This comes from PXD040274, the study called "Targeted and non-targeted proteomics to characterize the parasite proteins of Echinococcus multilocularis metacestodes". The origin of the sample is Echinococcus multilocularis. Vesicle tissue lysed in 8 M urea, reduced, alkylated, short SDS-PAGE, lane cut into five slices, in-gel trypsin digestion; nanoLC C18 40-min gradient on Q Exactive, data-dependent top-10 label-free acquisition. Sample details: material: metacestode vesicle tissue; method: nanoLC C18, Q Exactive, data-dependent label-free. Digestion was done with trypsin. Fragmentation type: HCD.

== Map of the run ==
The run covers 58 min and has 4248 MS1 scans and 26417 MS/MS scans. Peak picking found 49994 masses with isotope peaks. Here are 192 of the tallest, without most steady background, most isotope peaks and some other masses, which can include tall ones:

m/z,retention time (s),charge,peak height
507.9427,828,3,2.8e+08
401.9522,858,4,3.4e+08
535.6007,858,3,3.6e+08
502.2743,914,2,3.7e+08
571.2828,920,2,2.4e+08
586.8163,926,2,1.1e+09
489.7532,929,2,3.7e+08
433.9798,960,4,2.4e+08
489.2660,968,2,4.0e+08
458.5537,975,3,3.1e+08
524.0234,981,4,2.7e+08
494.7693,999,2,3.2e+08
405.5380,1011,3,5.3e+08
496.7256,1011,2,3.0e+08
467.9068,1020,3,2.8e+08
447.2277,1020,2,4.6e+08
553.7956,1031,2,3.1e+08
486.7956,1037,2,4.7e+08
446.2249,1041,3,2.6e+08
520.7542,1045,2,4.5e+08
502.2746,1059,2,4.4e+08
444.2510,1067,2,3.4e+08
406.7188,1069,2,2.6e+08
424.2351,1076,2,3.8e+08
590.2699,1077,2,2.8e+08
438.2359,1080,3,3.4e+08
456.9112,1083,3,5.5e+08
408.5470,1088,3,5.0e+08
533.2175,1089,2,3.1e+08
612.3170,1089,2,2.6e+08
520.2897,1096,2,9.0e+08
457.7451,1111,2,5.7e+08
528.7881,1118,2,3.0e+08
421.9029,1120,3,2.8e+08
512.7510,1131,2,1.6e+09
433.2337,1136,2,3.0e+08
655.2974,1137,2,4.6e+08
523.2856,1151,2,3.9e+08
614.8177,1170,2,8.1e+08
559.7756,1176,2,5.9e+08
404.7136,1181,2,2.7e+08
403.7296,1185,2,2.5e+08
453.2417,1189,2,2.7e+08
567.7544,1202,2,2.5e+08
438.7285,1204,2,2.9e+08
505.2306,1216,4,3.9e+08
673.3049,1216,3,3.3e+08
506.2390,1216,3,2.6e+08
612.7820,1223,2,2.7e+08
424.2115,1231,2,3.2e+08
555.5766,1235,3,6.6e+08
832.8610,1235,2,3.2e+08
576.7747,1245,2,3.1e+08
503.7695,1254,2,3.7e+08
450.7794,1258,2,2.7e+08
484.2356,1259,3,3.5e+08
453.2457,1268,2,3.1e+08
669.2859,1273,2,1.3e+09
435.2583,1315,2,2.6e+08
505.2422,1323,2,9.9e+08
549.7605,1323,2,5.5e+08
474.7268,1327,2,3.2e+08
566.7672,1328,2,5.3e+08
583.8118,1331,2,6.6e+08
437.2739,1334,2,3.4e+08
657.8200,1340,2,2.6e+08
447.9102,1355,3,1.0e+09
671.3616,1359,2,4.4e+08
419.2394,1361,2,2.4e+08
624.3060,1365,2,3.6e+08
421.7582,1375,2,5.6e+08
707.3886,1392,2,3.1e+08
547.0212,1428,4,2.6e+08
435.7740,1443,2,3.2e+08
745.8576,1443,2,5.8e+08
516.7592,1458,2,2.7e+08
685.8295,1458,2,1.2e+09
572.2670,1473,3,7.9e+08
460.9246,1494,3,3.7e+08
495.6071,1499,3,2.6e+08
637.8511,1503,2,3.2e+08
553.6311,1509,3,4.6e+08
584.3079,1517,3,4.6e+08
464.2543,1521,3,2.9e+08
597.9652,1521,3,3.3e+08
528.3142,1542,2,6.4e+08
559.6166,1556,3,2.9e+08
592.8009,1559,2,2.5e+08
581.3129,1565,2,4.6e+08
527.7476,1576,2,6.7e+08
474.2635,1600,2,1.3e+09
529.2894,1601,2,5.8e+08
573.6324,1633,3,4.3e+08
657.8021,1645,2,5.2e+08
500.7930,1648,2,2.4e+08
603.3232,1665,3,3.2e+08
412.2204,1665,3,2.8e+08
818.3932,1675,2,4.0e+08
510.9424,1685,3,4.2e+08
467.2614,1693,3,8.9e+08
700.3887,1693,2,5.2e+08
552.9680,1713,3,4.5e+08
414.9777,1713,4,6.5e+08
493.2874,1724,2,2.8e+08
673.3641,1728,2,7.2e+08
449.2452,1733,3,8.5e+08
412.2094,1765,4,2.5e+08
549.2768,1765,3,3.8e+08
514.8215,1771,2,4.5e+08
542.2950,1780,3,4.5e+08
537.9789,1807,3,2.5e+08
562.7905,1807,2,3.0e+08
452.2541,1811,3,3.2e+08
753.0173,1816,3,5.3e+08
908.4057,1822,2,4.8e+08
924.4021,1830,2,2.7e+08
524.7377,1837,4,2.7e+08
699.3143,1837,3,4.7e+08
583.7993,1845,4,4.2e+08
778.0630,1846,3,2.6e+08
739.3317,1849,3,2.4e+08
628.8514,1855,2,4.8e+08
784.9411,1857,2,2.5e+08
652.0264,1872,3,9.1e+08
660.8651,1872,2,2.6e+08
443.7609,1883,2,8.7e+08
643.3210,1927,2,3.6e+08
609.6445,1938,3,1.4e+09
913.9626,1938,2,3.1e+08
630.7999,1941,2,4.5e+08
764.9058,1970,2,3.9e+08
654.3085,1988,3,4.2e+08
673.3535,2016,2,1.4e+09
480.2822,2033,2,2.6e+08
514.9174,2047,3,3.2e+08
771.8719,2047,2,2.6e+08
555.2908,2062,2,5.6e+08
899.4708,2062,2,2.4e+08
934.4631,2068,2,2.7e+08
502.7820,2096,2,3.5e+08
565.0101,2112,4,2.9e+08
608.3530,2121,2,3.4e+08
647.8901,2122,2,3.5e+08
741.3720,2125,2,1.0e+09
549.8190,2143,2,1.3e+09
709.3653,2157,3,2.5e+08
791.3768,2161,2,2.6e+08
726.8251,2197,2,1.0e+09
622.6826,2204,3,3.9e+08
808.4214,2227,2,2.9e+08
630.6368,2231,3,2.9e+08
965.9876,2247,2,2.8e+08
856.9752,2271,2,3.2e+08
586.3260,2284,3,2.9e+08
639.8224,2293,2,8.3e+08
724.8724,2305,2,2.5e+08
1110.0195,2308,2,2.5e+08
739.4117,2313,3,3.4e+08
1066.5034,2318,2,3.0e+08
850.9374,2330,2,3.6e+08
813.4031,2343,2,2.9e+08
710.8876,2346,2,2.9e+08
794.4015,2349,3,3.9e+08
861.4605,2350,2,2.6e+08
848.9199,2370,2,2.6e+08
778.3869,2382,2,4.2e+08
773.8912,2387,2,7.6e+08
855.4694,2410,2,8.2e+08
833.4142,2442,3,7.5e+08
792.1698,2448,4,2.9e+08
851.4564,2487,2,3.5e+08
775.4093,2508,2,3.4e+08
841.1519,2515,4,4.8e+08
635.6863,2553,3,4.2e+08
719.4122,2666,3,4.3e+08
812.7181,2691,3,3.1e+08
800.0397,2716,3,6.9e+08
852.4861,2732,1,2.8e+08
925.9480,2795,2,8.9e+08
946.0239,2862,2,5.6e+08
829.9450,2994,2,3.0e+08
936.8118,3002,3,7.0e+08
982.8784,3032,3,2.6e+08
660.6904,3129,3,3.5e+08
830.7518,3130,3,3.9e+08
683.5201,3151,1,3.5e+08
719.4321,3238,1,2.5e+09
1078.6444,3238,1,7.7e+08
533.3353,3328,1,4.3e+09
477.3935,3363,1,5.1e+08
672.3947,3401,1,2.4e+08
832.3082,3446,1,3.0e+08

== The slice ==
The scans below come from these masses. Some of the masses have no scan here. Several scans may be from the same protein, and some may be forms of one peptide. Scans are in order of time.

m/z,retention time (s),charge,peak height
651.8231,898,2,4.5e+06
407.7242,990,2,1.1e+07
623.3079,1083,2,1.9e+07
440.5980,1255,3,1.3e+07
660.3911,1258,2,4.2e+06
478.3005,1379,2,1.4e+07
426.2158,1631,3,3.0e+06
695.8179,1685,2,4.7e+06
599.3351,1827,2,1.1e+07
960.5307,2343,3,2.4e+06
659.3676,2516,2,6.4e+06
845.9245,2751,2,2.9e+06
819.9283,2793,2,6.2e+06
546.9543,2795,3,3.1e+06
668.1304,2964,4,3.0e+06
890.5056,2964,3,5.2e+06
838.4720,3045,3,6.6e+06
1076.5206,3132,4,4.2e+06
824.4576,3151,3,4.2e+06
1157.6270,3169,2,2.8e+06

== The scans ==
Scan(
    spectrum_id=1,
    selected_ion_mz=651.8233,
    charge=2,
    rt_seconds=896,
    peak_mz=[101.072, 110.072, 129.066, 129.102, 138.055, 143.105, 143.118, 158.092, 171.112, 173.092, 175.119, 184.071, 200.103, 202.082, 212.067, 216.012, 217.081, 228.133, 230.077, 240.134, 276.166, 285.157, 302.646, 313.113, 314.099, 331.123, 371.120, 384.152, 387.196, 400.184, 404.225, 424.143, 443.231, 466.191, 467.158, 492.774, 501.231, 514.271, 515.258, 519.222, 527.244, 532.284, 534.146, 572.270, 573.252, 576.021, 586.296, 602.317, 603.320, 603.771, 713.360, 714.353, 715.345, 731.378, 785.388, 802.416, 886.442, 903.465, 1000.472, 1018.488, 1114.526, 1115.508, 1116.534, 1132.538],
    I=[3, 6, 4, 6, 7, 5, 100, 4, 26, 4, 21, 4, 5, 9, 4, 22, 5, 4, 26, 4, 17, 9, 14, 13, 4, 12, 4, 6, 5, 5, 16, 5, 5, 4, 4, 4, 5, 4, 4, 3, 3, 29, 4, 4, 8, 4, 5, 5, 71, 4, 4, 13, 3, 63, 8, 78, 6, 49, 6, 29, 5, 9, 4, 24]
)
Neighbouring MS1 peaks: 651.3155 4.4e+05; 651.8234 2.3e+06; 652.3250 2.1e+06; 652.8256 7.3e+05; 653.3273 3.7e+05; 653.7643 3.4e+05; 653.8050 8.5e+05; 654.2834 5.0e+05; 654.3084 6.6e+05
Labelled peaks:
y1: 175.119
y2: 276.166
y3: 404.225
y4: 532.284
y5: 603.320
y6: 731.378
y7: 802.416
y8: 903.465
y9: 1018.488
y10: 1132.538
b2: 171.112
b3: 285.157
b4: 400.184
b5: 501.231
b6: 572.270
y1-NH3: 158.092
y3-NH3: 387.196
y4-H2O: 514.271
y4-NH3: 515.258
y5-NH3: 586.296
y6-H2O: 713.360
y6-NH3: 714.353
y7-NH3: 785.388
y8-NH3: 886.442
y8-H2O²⁺: 443.231
y9-H2O: 1000.472
y10-H2O: 1114.526
y10-NH3: 1115.508
a2: 143.118
TA internal: 173.092
AQ internal: 200.103
ND-CO internal: 202.082
DT internal: 217.081
IN internal: 228.133
ND internal: 230.077
NDT-H2O internal: 313.113
NDT internal: 331.123
Imm-Q: 101.072
Candidates, best first:
  GINDTAQAQQTR (confident)
From: Myosin XV (EmuJ_001038000, A0A068YKH5)

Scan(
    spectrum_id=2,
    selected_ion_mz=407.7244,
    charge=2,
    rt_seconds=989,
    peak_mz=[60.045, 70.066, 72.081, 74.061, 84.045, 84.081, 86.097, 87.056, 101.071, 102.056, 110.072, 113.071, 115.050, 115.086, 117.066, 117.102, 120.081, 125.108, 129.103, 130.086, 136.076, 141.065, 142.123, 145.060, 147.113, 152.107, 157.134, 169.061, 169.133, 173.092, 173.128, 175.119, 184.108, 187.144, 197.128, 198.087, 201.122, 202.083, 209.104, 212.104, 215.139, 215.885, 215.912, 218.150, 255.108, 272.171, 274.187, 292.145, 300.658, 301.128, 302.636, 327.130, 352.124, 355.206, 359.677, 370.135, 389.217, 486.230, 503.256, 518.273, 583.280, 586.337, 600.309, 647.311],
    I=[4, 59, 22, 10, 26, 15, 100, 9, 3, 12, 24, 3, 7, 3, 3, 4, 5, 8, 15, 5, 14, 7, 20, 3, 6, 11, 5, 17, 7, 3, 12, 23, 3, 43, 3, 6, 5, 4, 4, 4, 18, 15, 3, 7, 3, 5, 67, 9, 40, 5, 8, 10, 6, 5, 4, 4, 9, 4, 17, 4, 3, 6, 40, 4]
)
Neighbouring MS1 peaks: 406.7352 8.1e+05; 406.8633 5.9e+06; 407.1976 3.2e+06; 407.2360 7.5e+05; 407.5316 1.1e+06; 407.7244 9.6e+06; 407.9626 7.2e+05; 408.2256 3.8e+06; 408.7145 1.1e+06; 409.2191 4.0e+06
Labelled peaks:
y1: 175.119
y2: 274.187
y3: 389.217
y4: 503.256
y5: 600.309
y5²⁺: 300.658
b2: 215.139
y4-NH3: 486.230
y5-NH3: 583.280
y5-NH3²⁺: 292.145
b2-H2O: 197.128
a2: 187.144
PN-CO internal: 184.108
PN internal: 212.104
PND internal: 327.130
Imm-P: 70.066
Imm-V: 72.081
Imm-T: 74.061
Imm-L/I: 86.097
Imm-N: 87.056
Candidates, best first:
  LTPNDVR (confident)
From: Myosin XV (EmuJ_001038000, A0A068YKH5)

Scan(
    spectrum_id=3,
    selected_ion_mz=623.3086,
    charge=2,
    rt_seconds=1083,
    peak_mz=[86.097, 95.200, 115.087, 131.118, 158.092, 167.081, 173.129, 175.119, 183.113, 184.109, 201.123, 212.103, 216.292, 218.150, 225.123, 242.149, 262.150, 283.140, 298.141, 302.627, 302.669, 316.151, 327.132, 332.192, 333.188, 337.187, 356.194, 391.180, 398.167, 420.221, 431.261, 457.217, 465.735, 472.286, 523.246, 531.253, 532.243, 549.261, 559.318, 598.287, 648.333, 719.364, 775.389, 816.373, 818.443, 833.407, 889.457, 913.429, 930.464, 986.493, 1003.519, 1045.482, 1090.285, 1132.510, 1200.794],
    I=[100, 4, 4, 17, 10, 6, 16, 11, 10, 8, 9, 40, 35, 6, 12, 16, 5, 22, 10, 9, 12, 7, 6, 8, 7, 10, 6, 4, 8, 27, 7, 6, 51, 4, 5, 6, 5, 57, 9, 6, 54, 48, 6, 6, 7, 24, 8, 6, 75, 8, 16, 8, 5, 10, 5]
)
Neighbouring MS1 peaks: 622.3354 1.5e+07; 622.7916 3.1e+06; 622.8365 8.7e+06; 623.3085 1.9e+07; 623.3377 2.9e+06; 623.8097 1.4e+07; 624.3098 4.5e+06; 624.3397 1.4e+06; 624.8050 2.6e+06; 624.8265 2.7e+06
Labelled peaks:
y1: 175.119
y2: 262.150
y3: 333.188
y4: 420.221
y5: 549.261
y6: 648.333
y7: 719.364
y8: 833.407
y9: 930.464
y9²⁺: 465.735
y10: 1045.482
y10²⁺: 523.246
y11: 1132.510
b2: 201.123
b3: 316.151
b6: 598.287
b9: 913.429
y1-NH3: 158.092
y5-H2O: 531.253
y5-NH3: 532.243
y8-NH3: 816.373
y9-NH3²⁺: 457.217
b2-H2O: 183.113
b3-H2O: 298.141
a2: 173.129
PN-CO internal: 184.109
PN internal: 212.103
PNA internal: 283.140
DPN internal: 327.132
DPNA internal: 398.167
Imm-L/I: 86.097
Candidates, best first:
  LSDPNAVESASR (confident)
From: Myosin XV (EmuJ_001038000, A0A068YKH5)

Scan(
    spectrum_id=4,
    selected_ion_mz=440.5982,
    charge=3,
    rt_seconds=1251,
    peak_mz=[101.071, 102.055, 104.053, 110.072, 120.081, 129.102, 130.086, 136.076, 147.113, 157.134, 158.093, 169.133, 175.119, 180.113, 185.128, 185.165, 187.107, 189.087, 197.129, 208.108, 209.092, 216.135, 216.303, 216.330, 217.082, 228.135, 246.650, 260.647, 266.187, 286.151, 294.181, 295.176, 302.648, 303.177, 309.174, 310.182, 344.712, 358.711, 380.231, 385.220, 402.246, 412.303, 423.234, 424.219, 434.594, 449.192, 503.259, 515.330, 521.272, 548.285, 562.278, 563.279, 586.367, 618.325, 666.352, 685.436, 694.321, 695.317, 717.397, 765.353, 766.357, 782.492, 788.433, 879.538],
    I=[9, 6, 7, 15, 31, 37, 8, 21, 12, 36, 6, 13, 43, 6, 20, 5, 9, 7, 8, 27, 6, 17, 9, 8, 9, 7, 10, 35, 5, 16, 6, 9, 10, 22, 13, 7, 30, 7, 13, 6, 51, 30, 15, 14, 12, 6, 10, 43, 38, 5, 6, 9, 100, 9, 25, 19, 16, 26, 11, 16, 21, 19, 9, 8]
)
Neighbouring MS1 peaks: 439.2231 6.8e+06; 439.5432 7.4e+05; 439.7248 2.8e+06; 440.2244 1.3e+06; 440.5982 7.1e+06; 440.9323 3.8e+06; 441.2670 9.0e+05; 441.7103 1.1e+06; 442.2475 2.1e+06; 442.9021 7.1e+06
Labelled peaks:
y1: 175.119
y2: 303.177
y3: 402.246
y4: 515.330
y5: 586.367
y6: 685.436
y7: 782.492
y8: 879.538
y1-NH3: 158.093
y2-NH3: 286.151
y3-NH3: 385.220
b2-H2O: 208.108
b2-NH3: 209.092
b4-H2O: 423.234
b4-NH3: 424.219
b5-NH3: 521.272
b5-H2O²⁺: 260.647
b6-NH3: 618.325
b6-H2O²⁺: 309.174
b7-NH3: 717.397
b7-H2O²⁺: 358.711
b8-NH3: 788.433
a1: 101.071
p-H2O³⁺: 434.594
AL-CO internal: 157.134
PV-CO internal: 169.133
AL internal: 185.128
PV internal: 197.129
SK internal: 216.135
VQ internal: 228.135
PPV internal: 294.181
Candidates, best first:
  QPSKPPVALVQR (confident)
From: Myosin XV (EmuJ_001038000, A0A068YKH5)

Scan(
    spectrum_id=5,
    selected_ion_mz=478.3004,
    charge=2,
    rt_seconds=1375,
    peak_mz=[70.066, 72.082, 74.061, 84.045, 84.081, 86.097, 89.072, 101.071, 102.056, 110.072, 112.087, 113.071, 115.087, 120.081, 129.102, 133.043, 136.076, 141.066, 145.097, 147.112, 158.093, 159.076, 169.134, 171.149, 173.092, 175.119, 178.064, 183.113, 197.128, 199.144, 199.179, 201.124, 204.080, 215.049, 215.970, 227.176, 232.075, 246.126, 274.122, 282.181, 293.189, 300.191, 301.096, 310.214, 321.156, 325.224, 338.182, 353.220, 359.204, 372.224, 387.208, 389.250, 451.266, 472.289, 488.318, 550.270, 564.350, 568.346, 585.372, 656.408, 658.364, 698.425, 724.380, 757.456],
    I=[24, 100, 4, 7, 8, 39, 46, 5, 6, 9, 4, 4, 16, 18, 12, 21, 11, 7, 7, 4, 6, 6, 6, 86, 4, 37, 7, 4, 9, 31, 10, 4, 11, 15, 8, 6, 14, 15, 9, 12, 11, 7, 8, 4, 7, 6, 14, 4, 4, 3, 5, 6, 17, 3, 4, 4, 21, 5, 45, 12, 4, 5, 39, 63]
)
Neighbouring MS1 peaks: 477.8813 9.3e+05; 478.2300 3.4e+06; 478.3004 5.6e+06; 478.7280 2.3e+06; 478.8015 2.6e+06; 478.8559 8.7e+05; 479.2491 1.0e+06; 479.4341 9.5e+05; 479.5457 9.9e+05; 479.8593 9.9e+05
Labelled peaks:
y1: 175.119
y3: 389.250
y4: 488.318
y5: 585.372
y5²⁺: 293.189
y6: 656.408
y7: 757.456
b2: 199.144
b3: 300.191
y1-NH3: 158.093
y3-NH3: 372.224
y5-NH3: 568.346
b3-H2O: 282.181
b4-H2O: 353.220
a2: 171.149
TA-CO internal: 145.097
PV-CO internal: 169.134
TA internal: 173.092
VT-H2O internal: 183.113
PV internal: 197.128
VT internal: 201.124
PVI internal: 310.214
Imm-P: 70.066
Imm-V: 72.082
Imm-T: 74.061
Imm-L/I: 86.097
Imm-R-NH3: 112.087
Candidates, best first:
  VVTAPVITR (confident)
From: Myosin XV (EmuJ_001038000, A0A068YKH5)

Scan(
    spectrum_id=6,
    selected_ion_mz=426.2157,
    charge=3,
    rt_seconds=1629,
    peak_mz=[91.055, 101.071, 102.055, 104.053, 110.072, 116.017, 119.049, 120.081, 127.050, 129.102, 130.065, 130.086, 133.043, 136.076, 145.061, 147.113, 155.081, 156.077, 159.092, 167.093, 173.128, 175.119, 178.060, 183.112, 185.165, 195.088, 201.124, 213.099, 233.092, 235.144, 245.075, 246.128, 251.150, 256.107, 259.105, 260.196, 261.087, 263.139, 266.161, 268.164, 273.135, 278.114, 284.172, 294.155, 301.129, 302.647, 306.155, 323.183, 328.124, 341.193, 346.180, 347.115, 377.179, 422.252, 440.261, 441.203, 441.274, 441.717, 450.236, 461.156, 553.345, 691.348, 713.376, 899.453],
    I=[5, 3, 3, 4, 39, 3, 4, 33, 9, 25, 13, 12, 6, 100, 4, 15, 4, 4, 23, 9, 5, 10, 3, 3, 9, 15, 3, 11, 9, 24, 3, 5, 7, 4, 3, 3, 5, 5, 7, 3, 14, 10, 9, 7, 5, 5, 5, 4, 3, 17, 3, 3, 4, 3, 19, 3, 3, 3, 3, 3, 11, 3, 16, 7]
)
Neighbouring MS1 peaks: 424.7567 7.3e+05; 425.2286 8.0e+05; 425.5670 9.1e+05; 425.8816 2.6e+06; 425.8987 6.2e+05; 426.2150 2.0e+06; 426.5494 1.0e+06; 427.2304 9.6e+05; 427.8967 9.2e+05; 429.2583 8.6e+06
Labelled peaks:
y1: 147.113
y2: 284.172
y3: 341.193
y4: 440.261
y5: 553.345
y6: 713.376
y7: 899.453
y7²⁺: 450.236
b2: 263.139
b3: 377.179
y1-H2O: 129.102
y1-NH3: 130.086
y2-H2O: 266.161
y3-H2O: 323.183
y4-H2O: 422.252
y7-NH3²⁺: 441.717
a2: 235.144
GH-CO internal: 167.093
GH internal: 195.088
NW-CO internal: 273.135
YN internal: 278.114
VGH internal: 294.155
NW internal: 301.129
WC(+57.02) internal: 347.115
NWC(+57.02) internal: 461.156
Imm-H: 110.072
Imm-C(cam): 133.043
Imm-Y: 136.076
Imm-W: 159.092
Candidates, best first:
  VYNWC(+57.02)IVGHK selected as M+1 (confident)
From: Myosin XV (EmuJ_001038000, A0A068YKH5)

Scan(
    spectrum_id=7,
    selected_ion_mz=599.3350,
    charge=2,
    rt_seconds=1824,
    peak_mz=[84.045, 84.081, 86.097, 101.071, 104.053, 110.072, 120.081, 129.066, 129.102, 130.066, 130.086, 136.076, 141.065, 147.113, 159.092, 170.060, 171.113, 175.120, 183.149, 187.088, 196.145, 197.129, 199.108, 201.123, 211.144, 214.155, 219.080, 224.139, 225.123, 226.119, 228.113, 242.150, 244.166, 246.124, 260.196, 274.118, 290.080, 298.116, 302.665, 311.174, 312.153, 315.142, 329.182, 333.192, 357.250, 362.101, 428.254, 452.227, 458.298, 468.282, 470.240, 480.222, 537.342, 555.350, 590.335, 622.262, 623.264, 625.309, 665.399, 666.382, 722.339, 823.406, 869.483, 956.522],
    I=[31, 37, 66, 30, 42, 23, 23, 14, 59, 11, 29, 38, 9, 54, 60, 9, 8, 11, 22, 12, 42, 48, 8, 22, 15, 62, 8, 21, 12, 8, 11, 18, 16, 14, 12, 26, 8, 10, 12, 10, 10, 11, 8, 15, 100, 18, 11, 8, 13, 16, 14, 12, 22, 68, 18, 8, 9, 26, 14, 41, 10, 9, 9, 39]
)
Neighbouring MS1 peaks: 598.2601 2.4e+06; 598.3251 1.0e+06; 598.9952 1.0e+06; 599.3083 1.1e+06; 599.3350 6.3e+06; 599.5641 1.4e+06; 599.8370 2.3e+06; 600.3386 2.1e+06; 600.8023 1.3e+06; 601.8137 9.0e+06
Labelled peaks:
y1: 147.113
y2: 260.196
y3: 357.250
y4: 458.298
y5: 555.350
y7: 869.483
y8: 956.522
b2: 242.150
b3: 329.182
y1-H2O: 129.102
y1-NH3: 130.086
y5-H2O: 537.342
y6-H2O: 665.399
y6-NH3: 666.382
b2-H2O: 224.139
b2-NH3: 225.123
b3-H2O: 311.174
b3-NH3: 312.153
b5-H2O: 625.309
b7-H2O: 823.406
a1: 101.071
a2: 214.155
p-H2O²⁺: 590.335
PT-CO internal: 171.113
PL-CO internal: 183.149
PT internal: 199.108
LS internal: 201.123
PL internal: 211.144
QP internal: 226.119
SW-CO internal: 246.124
SW internal: 274.118
Imm-Q-NH3: 84.045
Imm-K-NH3: 84.081
Imm-L/I: 86.097
Imm-W: 159.092
Candidates, best first:
  QLSWQPTPLK (confident)
From: Myosin XV (EmuJ_001038000, A0A068YKH5)

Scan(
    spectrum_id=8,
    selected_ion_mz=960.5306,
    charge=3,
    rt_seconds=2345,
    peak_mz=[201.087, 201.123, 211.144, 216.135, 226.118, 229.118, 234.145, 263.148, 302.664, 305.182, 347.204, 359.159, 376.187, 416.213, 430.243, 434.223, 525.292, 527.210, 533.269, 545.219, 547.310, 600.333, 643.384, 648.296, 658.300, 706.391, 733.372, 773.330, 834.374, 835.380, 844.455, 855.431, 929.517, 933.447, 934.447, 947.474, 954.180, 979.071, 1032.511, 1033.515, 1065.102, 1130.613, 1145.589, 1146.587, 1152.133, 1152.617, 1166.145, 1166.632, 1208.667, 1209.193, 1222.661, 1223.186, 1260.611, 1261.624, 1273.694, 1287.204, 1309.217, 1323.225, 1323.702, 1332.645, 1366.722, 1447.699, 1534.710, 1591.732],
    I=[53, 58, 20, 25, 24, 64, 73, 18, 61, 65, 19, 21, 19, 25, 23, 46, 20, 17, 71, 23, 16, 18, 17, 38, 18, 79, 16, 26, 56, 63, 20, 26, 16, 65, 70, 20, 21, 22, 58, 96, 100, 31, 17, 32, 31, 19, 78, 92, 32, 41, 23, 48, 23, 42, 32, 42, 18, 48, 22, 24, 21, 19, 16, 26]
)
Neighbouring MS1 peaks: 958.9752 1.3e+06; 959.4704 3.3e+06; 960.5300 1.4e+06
Labelled peaks:
y2: 234.145
y3: 305.182
y4: 434.223
y5: 547.310
b17²⁺: 979.071
b19²⁺: 1065.102
b20²⁺: 1130.613
b21²⁺: 1166.145
b22²⁺: 1222.661
b23²⁺: 1287.204
y2-H2O: 216.135
y4-H2O: 416.213
y6-H2O: 600.333
p-NH3³⁺: 954.180
Candidates, best first:
  MAPLIRPLILNRPTQIEGDMAIEASK selected as M+2 (probable)
From: Myosin XV (EmuJ_001038000, A0A068YKH5)

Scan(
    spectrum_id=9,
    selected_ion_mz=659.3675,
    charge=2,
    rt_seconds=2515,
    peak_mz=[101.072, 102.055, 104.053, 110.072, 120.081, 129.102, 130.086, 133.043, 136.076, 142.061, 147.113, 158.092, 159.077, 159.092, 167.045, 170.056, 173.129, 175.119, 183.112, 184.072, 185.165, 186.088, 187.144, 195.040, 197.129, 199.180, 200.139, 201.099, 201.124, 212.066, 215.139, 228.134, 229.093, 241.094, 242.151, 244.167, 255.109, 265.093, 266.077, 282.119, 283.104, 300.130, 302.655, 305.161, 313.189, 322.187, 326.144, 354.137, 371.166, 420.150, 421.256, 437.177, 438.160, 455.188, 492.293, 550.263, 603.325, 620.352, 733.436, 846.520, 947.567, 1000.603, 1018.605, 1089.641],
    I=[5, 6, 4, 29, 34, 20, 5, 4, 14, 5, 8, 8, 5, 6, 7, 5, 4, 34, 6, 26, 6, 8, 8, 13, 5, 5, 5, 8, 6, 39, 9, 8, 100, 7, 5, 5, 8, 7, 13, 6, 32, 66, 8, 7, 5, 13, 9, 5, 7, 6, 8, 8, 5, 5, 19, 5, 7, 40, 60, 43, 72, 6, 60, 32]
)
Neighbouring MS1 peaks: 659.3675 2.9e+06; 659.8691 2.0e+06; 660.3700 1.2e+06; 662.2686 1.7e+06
Labelled peaks:
y1: 175.119
y2: 322.187
y3: 421.256
y4: 492.293
y5: 620.352
y6: 733.436
y7: 846.520
y8: 947.567
y9: 1018.605
y10: 1089.641
b2: 229.093
b3: 300.130
b4: 371.166
y1-NH3: 158.092
y2-NH3: 305.161
y5-NH3: 603.325
y9-H2O: 1000.603
b2-NH3: 212.066
b3-H2O: 282.119
b3-NH3: 283.104
b4-NH3: 354.137
b5-NH3: 455.188
a2: 201.099
NA internal: 186.088
TL-CO internal: 187.144
TL-H2O internal: 197.129
TL internal: 215.139
IQ internal: 242.151
IQA internal: 313.189
Imm-Q: 101.072
Imm-F: 120.081
Candidates, best first:
  NNAATLIQAVFR (confident)
From: Myosin XV (EmuJ_001038000, A0A068YKH5)

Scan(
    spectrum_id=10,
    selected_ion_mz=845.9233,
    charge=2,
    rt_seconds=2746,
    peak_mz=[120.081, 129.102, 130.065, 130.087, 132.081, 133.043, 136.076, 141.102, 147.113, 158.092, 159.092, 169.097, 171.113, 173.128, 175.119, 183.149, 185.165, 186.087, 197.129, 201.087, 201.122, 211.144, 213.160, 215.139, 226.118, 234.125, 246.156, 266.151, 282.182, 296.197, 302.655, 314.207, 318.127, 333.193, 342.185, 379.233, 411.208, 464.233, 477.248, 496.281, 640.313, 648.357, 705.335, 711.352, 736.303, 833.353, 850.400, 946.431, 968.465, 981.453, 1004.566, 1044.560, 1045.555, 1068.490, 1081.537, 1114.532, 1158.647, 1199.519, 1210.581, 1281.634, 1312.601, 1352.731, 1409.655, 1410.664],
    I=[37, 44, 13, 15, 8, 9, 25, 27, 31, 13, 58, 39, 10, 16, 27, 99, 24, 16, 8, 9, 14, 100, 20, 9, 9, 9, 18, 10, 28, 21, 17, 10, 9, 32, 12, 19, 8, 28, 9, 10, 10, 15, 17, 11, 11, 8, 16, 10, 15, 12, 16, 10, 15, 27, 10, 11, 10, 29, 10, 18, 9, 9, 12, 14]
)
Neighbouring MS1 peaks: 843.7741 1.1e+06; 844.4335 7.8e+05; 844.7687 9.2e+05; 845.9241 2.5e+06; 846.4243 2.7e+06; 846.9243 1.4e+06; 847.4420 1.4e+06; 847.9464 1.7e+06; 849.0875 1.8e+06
Labelled peaks:
y1: 147.113
y2: 333.193
y3: 464.233
y5: 648.357
y7: 850.400
y8: 981.453
y9: 1068.490
y10: 1199.519
y11: 1312.601
y12: 1409.655
y12²⁺: 705.335
b2: 211.144
b3: 282.182
b4: 379.233
b11: 1114.532
y1-H2O: 129.102
y1-NH3: 130.087
a2: 183.149
PA-CO internal: 141.102
PA internal: 169.097
PAP internal: 266.151
MW internal: 318.127
PLM internal: 342.185
Imm-W: 159.092
y12 iso1: 1410.664
Candidates, best first:
  IPAPLMSMSDAIMWK (confident)
From: Myosin XV (EmuJ_001038000, A0A068YKH5)

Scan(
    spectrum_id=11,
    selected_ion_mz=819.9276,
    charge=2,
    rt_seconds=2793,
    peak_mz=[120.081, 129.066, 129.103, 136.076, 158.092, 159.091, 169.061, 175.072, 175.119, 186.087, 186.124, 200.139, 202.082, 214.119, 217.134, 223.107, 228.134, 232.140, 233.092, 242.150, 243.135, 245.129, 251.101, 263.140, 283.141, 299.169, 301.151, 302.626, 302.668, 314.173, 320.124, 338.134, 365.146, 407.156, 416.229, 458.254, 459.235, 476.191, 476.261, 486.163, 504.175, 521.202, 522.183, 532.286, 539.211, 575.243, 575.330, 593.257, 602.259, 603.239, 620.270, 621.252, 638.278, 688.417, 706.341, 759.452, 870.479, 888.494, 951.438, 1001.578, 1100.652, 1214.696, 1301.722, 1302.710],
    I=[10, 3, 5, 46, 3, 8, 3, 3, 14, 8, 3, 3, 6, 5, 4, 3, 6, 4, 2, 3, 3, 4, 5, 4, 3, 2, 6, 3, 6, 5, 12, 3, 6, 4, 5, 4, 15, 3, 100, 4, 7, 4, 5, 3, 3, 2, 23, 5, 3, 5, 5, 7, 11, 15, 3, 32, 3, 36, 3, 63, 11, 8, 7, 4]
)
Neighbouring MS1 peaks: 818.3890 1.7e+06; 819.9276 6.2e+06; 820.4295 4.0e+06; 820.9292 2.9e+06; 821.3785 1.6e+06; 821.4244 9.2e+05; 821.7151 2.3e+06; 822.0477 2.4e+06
Labelled peaks:
y1: 175.119
y2: 232.140
y4: 476.261
y5: 575.330
y6: 688.417
y7: 759.452
y8: 888.494
y9: 1001.578
y10: 1100.652
y11: 1214.696
y12: 1301.722
b2: 175.072
b3: 338.134
b5: 539.211
b6: 638.278
b9: 951.438
y1-NH3: 158.092
y4-H2O: 458.254
y4-NH3: 459.235
y8-H2O: 870.479
b3-H2O: 320.124
b4-H2O: 407.156
b5-H2O: 521.202
b5-NH3: 522.183
b6-H2O: 620.270
b6-NH3: 621.252
NV-CO internal: 186.124
SN internal: 202.082
NV internal: 214.119
PF-CO internal: 217.134
SY-CO internal: 223.107
SY-H2O internal: 233.092
LE internal: 243.135
PF internal: 245.129
SY internal: 251.101
SNV-H2O internal: 283.141
SNV internal: 301.151
LEA internal: 314.173
YSN internal: 365.146
Imm-F: 120.081
Imm-Y: 136.076
Candidates, best first:
  SSYSNVLEALVPFGR (confident)
From: Myosin XV (EmuJ_001038000, A0A068YKH5)

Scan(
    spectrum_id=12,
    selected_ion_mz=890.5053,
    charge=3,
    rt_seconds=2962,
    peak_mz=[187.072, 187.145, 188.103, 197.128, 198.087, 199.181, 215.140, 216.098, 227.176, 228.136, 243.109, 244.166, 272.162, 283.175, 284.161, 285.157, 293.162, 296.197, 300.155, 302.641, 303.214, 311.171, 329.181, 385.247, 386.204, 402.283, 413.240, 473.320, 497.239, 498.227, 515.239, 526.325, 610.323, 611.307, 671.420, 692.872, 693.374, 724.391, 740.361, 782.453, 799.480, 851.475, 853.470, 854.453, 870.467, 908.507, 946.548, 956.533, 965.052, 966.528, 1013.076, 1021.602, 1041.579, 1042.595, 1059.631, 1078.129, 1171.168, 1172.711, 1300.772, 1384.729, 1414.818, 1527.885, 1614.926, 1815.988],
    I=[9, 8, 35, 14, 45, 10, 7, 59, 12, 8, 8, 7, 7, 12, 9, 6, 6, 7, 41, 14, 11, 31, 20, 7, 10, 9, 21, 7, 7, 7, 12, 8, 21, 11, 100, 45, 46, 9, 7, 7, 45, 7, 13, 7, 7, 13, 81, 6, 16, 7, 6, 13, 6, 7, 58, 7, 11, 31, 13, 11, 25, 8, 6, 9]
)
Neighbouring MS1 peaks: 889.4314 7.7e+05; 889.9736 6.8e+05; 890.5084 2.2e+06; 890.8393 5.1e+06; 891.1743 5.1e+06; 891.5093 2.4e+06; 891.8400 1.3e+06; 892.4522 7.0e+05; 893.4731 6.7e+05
Labelled peaks:
y2: 303.214
y3: 402.283
y4: 473.320
y6: 671.420
y7: 799.480
y8: 946.548
y9: 1059.631
y10: 1172.711
y11: 1300.772
y12: 1414.818
y13: 1527.885
y14: 1614.926
y16: 1815.988
y16²⁺: 908.507
y17²⁺: 965.052
y18²⁺: 1021.602
y19²⁺: 1078.129
y21²⁺: 1171.168
b2: 216.098
b3: 329.181
b4: 386.204
y7-NH3: 782.453
y9-NH3: 1042.595
y17-NH3²⁺: 956.533
y18-NH3²⁺: 1013.076
b2-H2O: 198.087
b3-H2O: 311.171
b5-H2O: 497.239
b6-H2O: 610.323
b6-NH3: 611.307
b7-NH3: 724.391
a2: 188.103
GE internal: 187.072
TI-CO internal: 187.145
TI-H2O internal: 197.128
IL-CO internal: 199.181
TI internal: 215.140
IL internal: 227.176
LN internal: 228.136
NQ internal: 243.109
TIG internal: 272.162
IGE internal: 300.155
IGEI internal: 413.240
Candidates, best first:
  NTIGEILLNSSLNQLLFQPTAVKR (confident)
From: Myosin XV (EmuJ_001038000, A0A068YKH5)

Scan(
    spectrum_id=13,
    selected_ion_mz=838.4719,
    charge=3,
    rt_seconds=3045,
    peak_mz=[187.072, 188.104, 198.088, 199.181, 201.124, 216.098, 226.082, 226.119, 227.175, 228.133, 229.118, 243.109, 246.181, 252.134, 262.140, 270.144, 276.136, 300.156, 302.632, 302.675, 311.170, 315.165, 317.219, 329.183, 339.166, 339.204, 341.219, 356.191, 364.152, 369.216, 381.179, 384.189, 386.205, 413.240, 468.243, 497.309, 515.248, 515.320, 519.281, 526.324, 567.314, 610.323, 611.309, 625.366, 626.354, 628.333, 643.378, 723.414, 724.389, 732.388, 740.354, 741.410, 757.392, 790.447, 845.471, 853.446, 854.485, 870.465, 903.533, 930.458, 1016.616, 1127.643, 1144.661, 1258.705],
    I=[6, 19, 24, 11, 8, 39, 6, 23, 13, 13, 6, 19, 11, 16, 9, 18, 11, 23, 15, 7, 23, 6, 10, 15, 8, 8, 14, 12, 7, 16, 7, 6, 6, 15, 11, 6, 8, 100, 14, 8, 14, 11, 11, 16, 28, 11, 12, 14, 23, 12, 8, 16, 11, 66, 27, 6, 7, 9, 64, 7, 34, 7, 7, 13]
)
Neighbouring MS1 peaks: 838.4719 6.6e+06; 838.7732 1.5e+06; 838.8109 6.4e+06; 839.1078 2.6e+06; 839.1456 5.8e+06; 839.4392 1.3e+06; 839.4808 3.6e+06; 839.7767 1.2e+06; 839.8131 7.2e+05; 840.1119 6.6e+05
Relative to scan 12, this peptide measures about 156.10 Da lighter. The peaks in common include scan 12's b2, b3 and b4. Shifted by that mass: that scan's y3 to 246.181 (y2 here), y4 to 317.219 (y3 here), y6 to 515.320 (y5 here), y7 to 643.378 (y6 here), y8 to 790.447 (y7 here).
Labelled peaks:
y2: 246.181
y3: 317.219
y5: 515.320
y6: 643.378
y7: 790.447
y8: 903.533
y9: 1016.616
y11: 1258.705
b2: 216.098
b3: 329.183
b4: 386.205
b5: 515.248
b6: 628.333
b7: 741.410
y4-NH3²⁺: 201.124
y5-H2O: 497.309
y6-H2O: 625.366
y6-NH3: 626.354
y10-NH3: 1127.643
b2-H2O: 198.088
b3-H2O: 311.170
b6-H2O: 610.323
b6-NH3: 611.309
b7-NH3: 724.389
a2: 188.104
GE internal: 187.072
IL-CO internal: 199.181
QP internal: 226.119
IL internal: 227.175
LN internal: 228.133
NQ internal: 243.109
PTA-H2O internal: 252.134
PTA internal: 270.144
FQ internal: 276.136
IGE internal: 300.156
LNS internal: 315.165
LLN internal: 341.219
LNQ internal: 356.191
PTAV internal: 369.216
IGEI internal: 413.240
Candidates, best first:
  NTIGEILLNSSLNQLLFQPTAVK (confident)
From: Myosin XV (EmuJ_001038000, A0A068YKH5)

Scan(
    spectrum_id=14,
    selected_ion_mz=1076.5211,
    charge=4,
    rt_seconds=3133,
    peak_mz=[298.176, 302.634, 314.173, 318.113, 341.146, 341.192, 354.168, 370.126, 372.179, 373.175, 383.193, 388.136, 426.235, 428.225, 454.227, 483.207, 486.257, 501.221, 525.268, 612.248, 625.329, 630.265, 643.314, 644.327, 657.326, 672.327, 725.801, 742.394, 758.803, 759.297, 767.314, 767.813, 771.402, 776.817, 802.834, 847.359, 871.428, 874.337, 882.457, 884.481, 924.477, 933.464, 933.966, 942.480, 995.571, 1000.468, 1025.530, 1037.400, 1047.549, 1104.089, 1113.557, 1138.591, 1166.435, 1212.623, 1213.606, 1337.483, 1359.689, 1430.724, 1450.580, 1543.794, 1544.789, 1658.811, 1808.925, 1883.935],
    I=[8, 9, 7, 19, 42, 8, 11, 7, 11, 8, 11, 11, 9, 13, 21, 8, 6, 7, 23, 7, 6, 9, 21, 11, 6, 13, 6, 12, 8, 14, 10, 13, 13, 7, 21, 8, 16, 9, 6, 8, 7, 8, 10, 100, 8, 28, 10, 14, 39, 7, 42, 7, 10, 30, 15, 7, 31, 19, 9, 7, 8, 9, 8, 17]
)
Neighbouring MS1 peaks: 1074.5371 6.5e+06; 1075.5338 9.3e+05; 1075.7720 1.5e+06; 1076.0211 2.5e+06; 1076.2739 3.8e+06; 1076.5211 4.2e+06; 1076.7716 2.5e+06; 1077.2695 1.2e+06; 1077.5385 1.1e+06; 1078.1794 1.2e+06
Labelled peaks:
y3: 341.192
y4: 428.225
y6: 643.314
y7: 742.394
y8: 871.428
y9: 1000.468
y10: 1113.557
y11: 1212.623
y12: 1359.689
y13: 1430.724
y14: 1543.794
y15: 1658.811
y17: 1883.935
y17²⁺: 942.480
y19²⁺: 1047.549
y20²⁺: 1104.089
b3: 372.179
b4: 501.221
b5: 630.265
b6: 759.297
b7: 874.337
b8: 1037.400
b9: 1166.435
b11: 1337.483
b12: 1450.580
y17-H2O²⁺: 933.464
y17-NH3²⁺: 933.966
y21-H2O²⁺: 1138.591
b3-H2O: 354.168
b4-H2O: 483.207
b5-H2O: 612.248
SLP internal: 298.176
AEI internal: 314.173
PQD internal: 341.146
EEE-H2O internal: 370.126
TAAE internal: 373.175
EEE internal: 388.136
IPQD internal: 454.227
PQDLA internal: 525.268
y14 iso1: 1544.789
Candidates, best first:
  ELEEEEDYEGNLTAAEIASLPIPQDLAFVIEEVSQSHGK selected as M+3 (probable)
  ELEEEEDYEGN(+0.98)LTAAEIASLPIPQDLAFVIEEVSQSHGK selected as M+2 (unlikely)
Either deamidation, or the instrument picked a heavier isotope.
From: Myosin XV (EmuJ_001038000, A0A068YKH5)

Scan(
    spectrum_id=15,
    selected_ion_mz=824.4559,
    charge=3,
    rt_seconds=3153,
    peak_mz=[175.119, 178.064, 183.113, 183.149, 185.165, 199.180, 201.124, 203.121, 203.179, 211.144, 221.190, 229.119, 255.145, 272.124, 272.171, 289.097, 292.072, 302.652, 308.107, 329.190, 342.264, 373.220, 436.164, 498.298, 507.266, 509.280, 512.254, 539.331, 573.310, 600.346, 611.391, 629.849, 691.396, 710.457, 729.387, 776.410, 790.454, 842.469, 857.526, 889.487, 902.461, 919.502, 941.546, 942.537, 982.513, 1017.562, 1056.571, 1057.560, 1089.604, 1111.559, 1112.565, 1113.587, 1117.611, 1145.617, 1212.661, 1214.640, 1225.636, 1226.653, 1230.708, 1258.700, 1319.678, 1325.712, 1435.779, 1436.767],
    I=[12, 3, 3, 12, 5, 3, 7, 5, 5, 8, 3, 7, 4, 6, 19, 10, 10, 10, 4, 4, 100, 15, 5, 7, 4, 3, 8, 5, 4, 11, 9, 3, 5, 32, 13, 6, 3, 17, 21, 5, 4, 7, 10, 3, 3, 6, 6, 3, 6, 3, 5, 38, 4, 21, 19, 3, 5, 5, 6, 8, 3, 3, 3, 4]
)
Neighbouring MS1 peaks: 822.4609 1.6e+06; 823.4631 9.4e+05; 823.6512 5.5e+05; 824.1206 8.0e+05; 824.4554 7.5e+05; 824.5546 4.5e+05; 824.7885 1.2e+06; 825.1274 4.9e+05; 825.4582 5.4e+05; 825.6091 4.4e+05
Labelled peaks:
y1: 175.119
y2: 272.171
y3: 373.220
y5: 600.346
y6: 729.387
y7: 842.469
y8: 941.546
y9: 1056.571
y10: 1113.587
y11: 1212.661
b4: 498.298
b5: 611.391
b6: 710.457
b7: 857.526
b8: 1017.562
b8²⁺: 509.280
b9: 1145.617
b9²⁺: 573.310
b10: 1258.700
b10²⁺: 629.849
y2-NH3: 255.145
y13-H2O: 1435.779
y13-NH3: 1436.767
a10: 1230.708
LD-CO internal: 201.124
LD internal: 229.119
VGD internal: 272.124
C(+57.02)Q internal: 289.097
FC(+57.02) internal: 308.107
FC(+57.02)Q internal: 436.164
Candidates, best first:
  RLLDLVFC(+57.02)QIVGDVLENITPR selected as M+1 (confident)
From: Myosin XV (EmuJ_001038000, A0A068YKH5)

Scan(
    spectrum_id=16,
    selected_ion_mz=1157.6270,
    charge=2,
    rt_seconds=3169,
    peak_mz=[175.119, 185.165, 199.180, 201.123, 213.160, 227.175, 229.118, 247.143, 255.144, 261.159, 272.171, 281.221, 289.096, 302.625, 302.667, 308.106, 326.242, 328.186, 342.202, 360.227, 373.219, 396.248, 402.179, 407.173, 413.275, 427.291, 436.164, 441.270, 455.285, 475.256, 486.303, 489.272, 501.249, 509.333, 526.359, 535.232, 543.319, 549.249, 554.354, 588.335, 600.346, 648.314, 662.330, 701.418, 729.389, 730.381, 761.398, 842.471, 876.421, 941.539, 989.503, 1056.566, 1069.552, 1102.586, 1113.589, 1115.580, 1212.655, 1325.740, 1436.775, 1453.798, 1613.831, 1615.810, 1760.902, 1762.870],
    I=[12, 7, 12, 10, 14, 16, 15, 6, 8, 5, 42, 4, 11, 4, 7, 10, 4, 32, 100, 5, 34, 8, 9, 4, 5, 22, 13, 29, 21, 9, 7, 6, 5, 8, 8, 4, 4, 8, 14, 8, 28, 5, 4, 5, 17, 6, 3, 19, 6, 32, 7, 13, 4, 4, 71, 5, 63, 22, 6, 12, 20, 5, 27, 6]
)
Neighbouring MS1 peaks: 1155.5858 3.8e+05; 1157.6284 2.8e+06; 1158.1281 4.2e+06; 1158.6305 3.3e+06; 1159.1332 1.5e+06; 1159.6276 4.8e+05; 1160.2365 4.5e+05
Labelled peaks:
y1: 175.119
y2: 272.171
y3: 373.219
y4: 486.303
y5: 600.346
y6: 729.389
y7: 842.471
y8: 941.539
y9: 1056.566
y10: 1113.589
y11: 1212.655
y12: 1325.740
y13: 1453.798
y14: 1613.831
y15: 1760.902
b2: 227.175
b3: 342.202
b4: 455.285
b5: 554.354
b6: 701.418
b8: 989.503
b9: 1102.586
y2-NH3: 255.144
y13-NH3: 1436.775
a2: 199.180
a4: 427.291
a5: 526.359
LV-CO internal: 185.165
LD-CO internal: 201.123
LV internal: 213.160
LD internal: 229.118
VF internal: 247.143
C(+57.02)Q internal: 289.096
FC(+57.02) internal: 308.106
DLV internal: 328.186
LVF internal: 360.227
C(+57.02)QI internal: 402.179
VFC(+57.02) internal: 407.173
FC(+57.02)Q internal: 436.164
LDLV internal: 441.270
DLVF internal: 475.256
C(+57.02)QIV internal: 501.249
VFC(+57.02)Q internal: 535.232
FC(+57.02)QI internal: 549.249
Candidates, best first:
  LLDLVFC(+57.02)QIVGDVLENITPR (confident)
From: Myosin XV (EmuJ_001038000, A0A068YKH5)

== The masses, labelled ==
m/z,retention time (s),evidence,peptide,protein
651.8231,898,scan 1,GINDTAQAQQTR,Myosin XV (A0A068YKH5)
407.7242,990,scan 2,LTPNDVR,Myosin XV (A0A068YKH5)
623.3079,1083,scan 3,LSDPNAVESASR,Myosin XV (A0A068YKH5)
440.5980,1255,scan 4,QPSKPPVALVQR,Myosin XV (A0A068YKH5)
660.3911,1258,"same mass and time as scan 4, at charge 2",QPSKPPVALVQR,Myosin XV (A0A068YKH5)
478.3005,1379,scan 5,VVTAPVITR,Myosin XV (A0A068YKH5)
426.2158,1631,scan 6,VYNWC(+57.02)IVGHK selected as M+1,Myosin XV (A0A068YKH5)
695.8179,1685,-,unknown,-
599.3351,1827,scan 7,QLSWQPTPLK,Myosin XV (A0A068YKH5)
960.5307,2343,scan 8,MAPLIRPLILNRPTQIEGDMAIEASK selected as M+2,Myosin XV (A0A068YKH5)
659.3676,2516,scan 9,NNAATLIQAVFR,Myosin XV (A0A068YKH5)
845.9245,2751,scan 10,IPAPLMSMSDAIMWK,Myosin XV (A0A068YKH5)
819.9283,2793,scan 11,SSYSNVLEALVPFGR,Myosin XV (A0A068YKH5)
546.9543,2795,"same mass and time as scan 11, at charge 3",SSYSNVLEALVPFGR,Myosin XV (A0A068YKH5)
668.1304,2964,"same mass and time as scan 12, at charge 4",NTIGEILLNSSLNQLLFQPTAVKR,Myosin XV (A0A068YKH5)
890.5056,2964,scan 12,NTIGEILLNSSLNQLLFQPTAVKR,Myosin XV (A0A068YKH5)
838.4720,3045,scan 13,NTIGEILLNSSLNQLLFQPTAVK,Myosin XV (A0A068YKH5)
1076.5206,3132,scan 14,ELEEEEDYEGNLTAAEIASLPIPQDLAFVIEEVSQSHGK selected as M+3,Myosin XV (A0A068YKH5)
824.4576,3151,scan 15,RLLDLVFC(+57.02)QIVGDVLENITPR selected as M+1,Myosin XV (A0A068YKH5)
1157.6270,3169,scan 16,LLDLVFC(+57.02)QIVGDVLENITPR,Myosin XV (A0A068YKH5)

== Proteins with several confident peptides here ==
- Scans 1, 2, 3, 4, 5, 6, 7, 8, 9, 10, 11, 12, 13, 14, 15 and 16: 16 peptides of Myosin XV (EmuJ_001038000, A0A068YKH5). These scans cover residues 728-739, 756-809, 875-900, 1056-1064, 1251-1262, 1389-1416, 1420-1443, 1473-1482, 1613-1627, 1639-1648, 1655-1666 and 1679-1690 of its 2127 residues.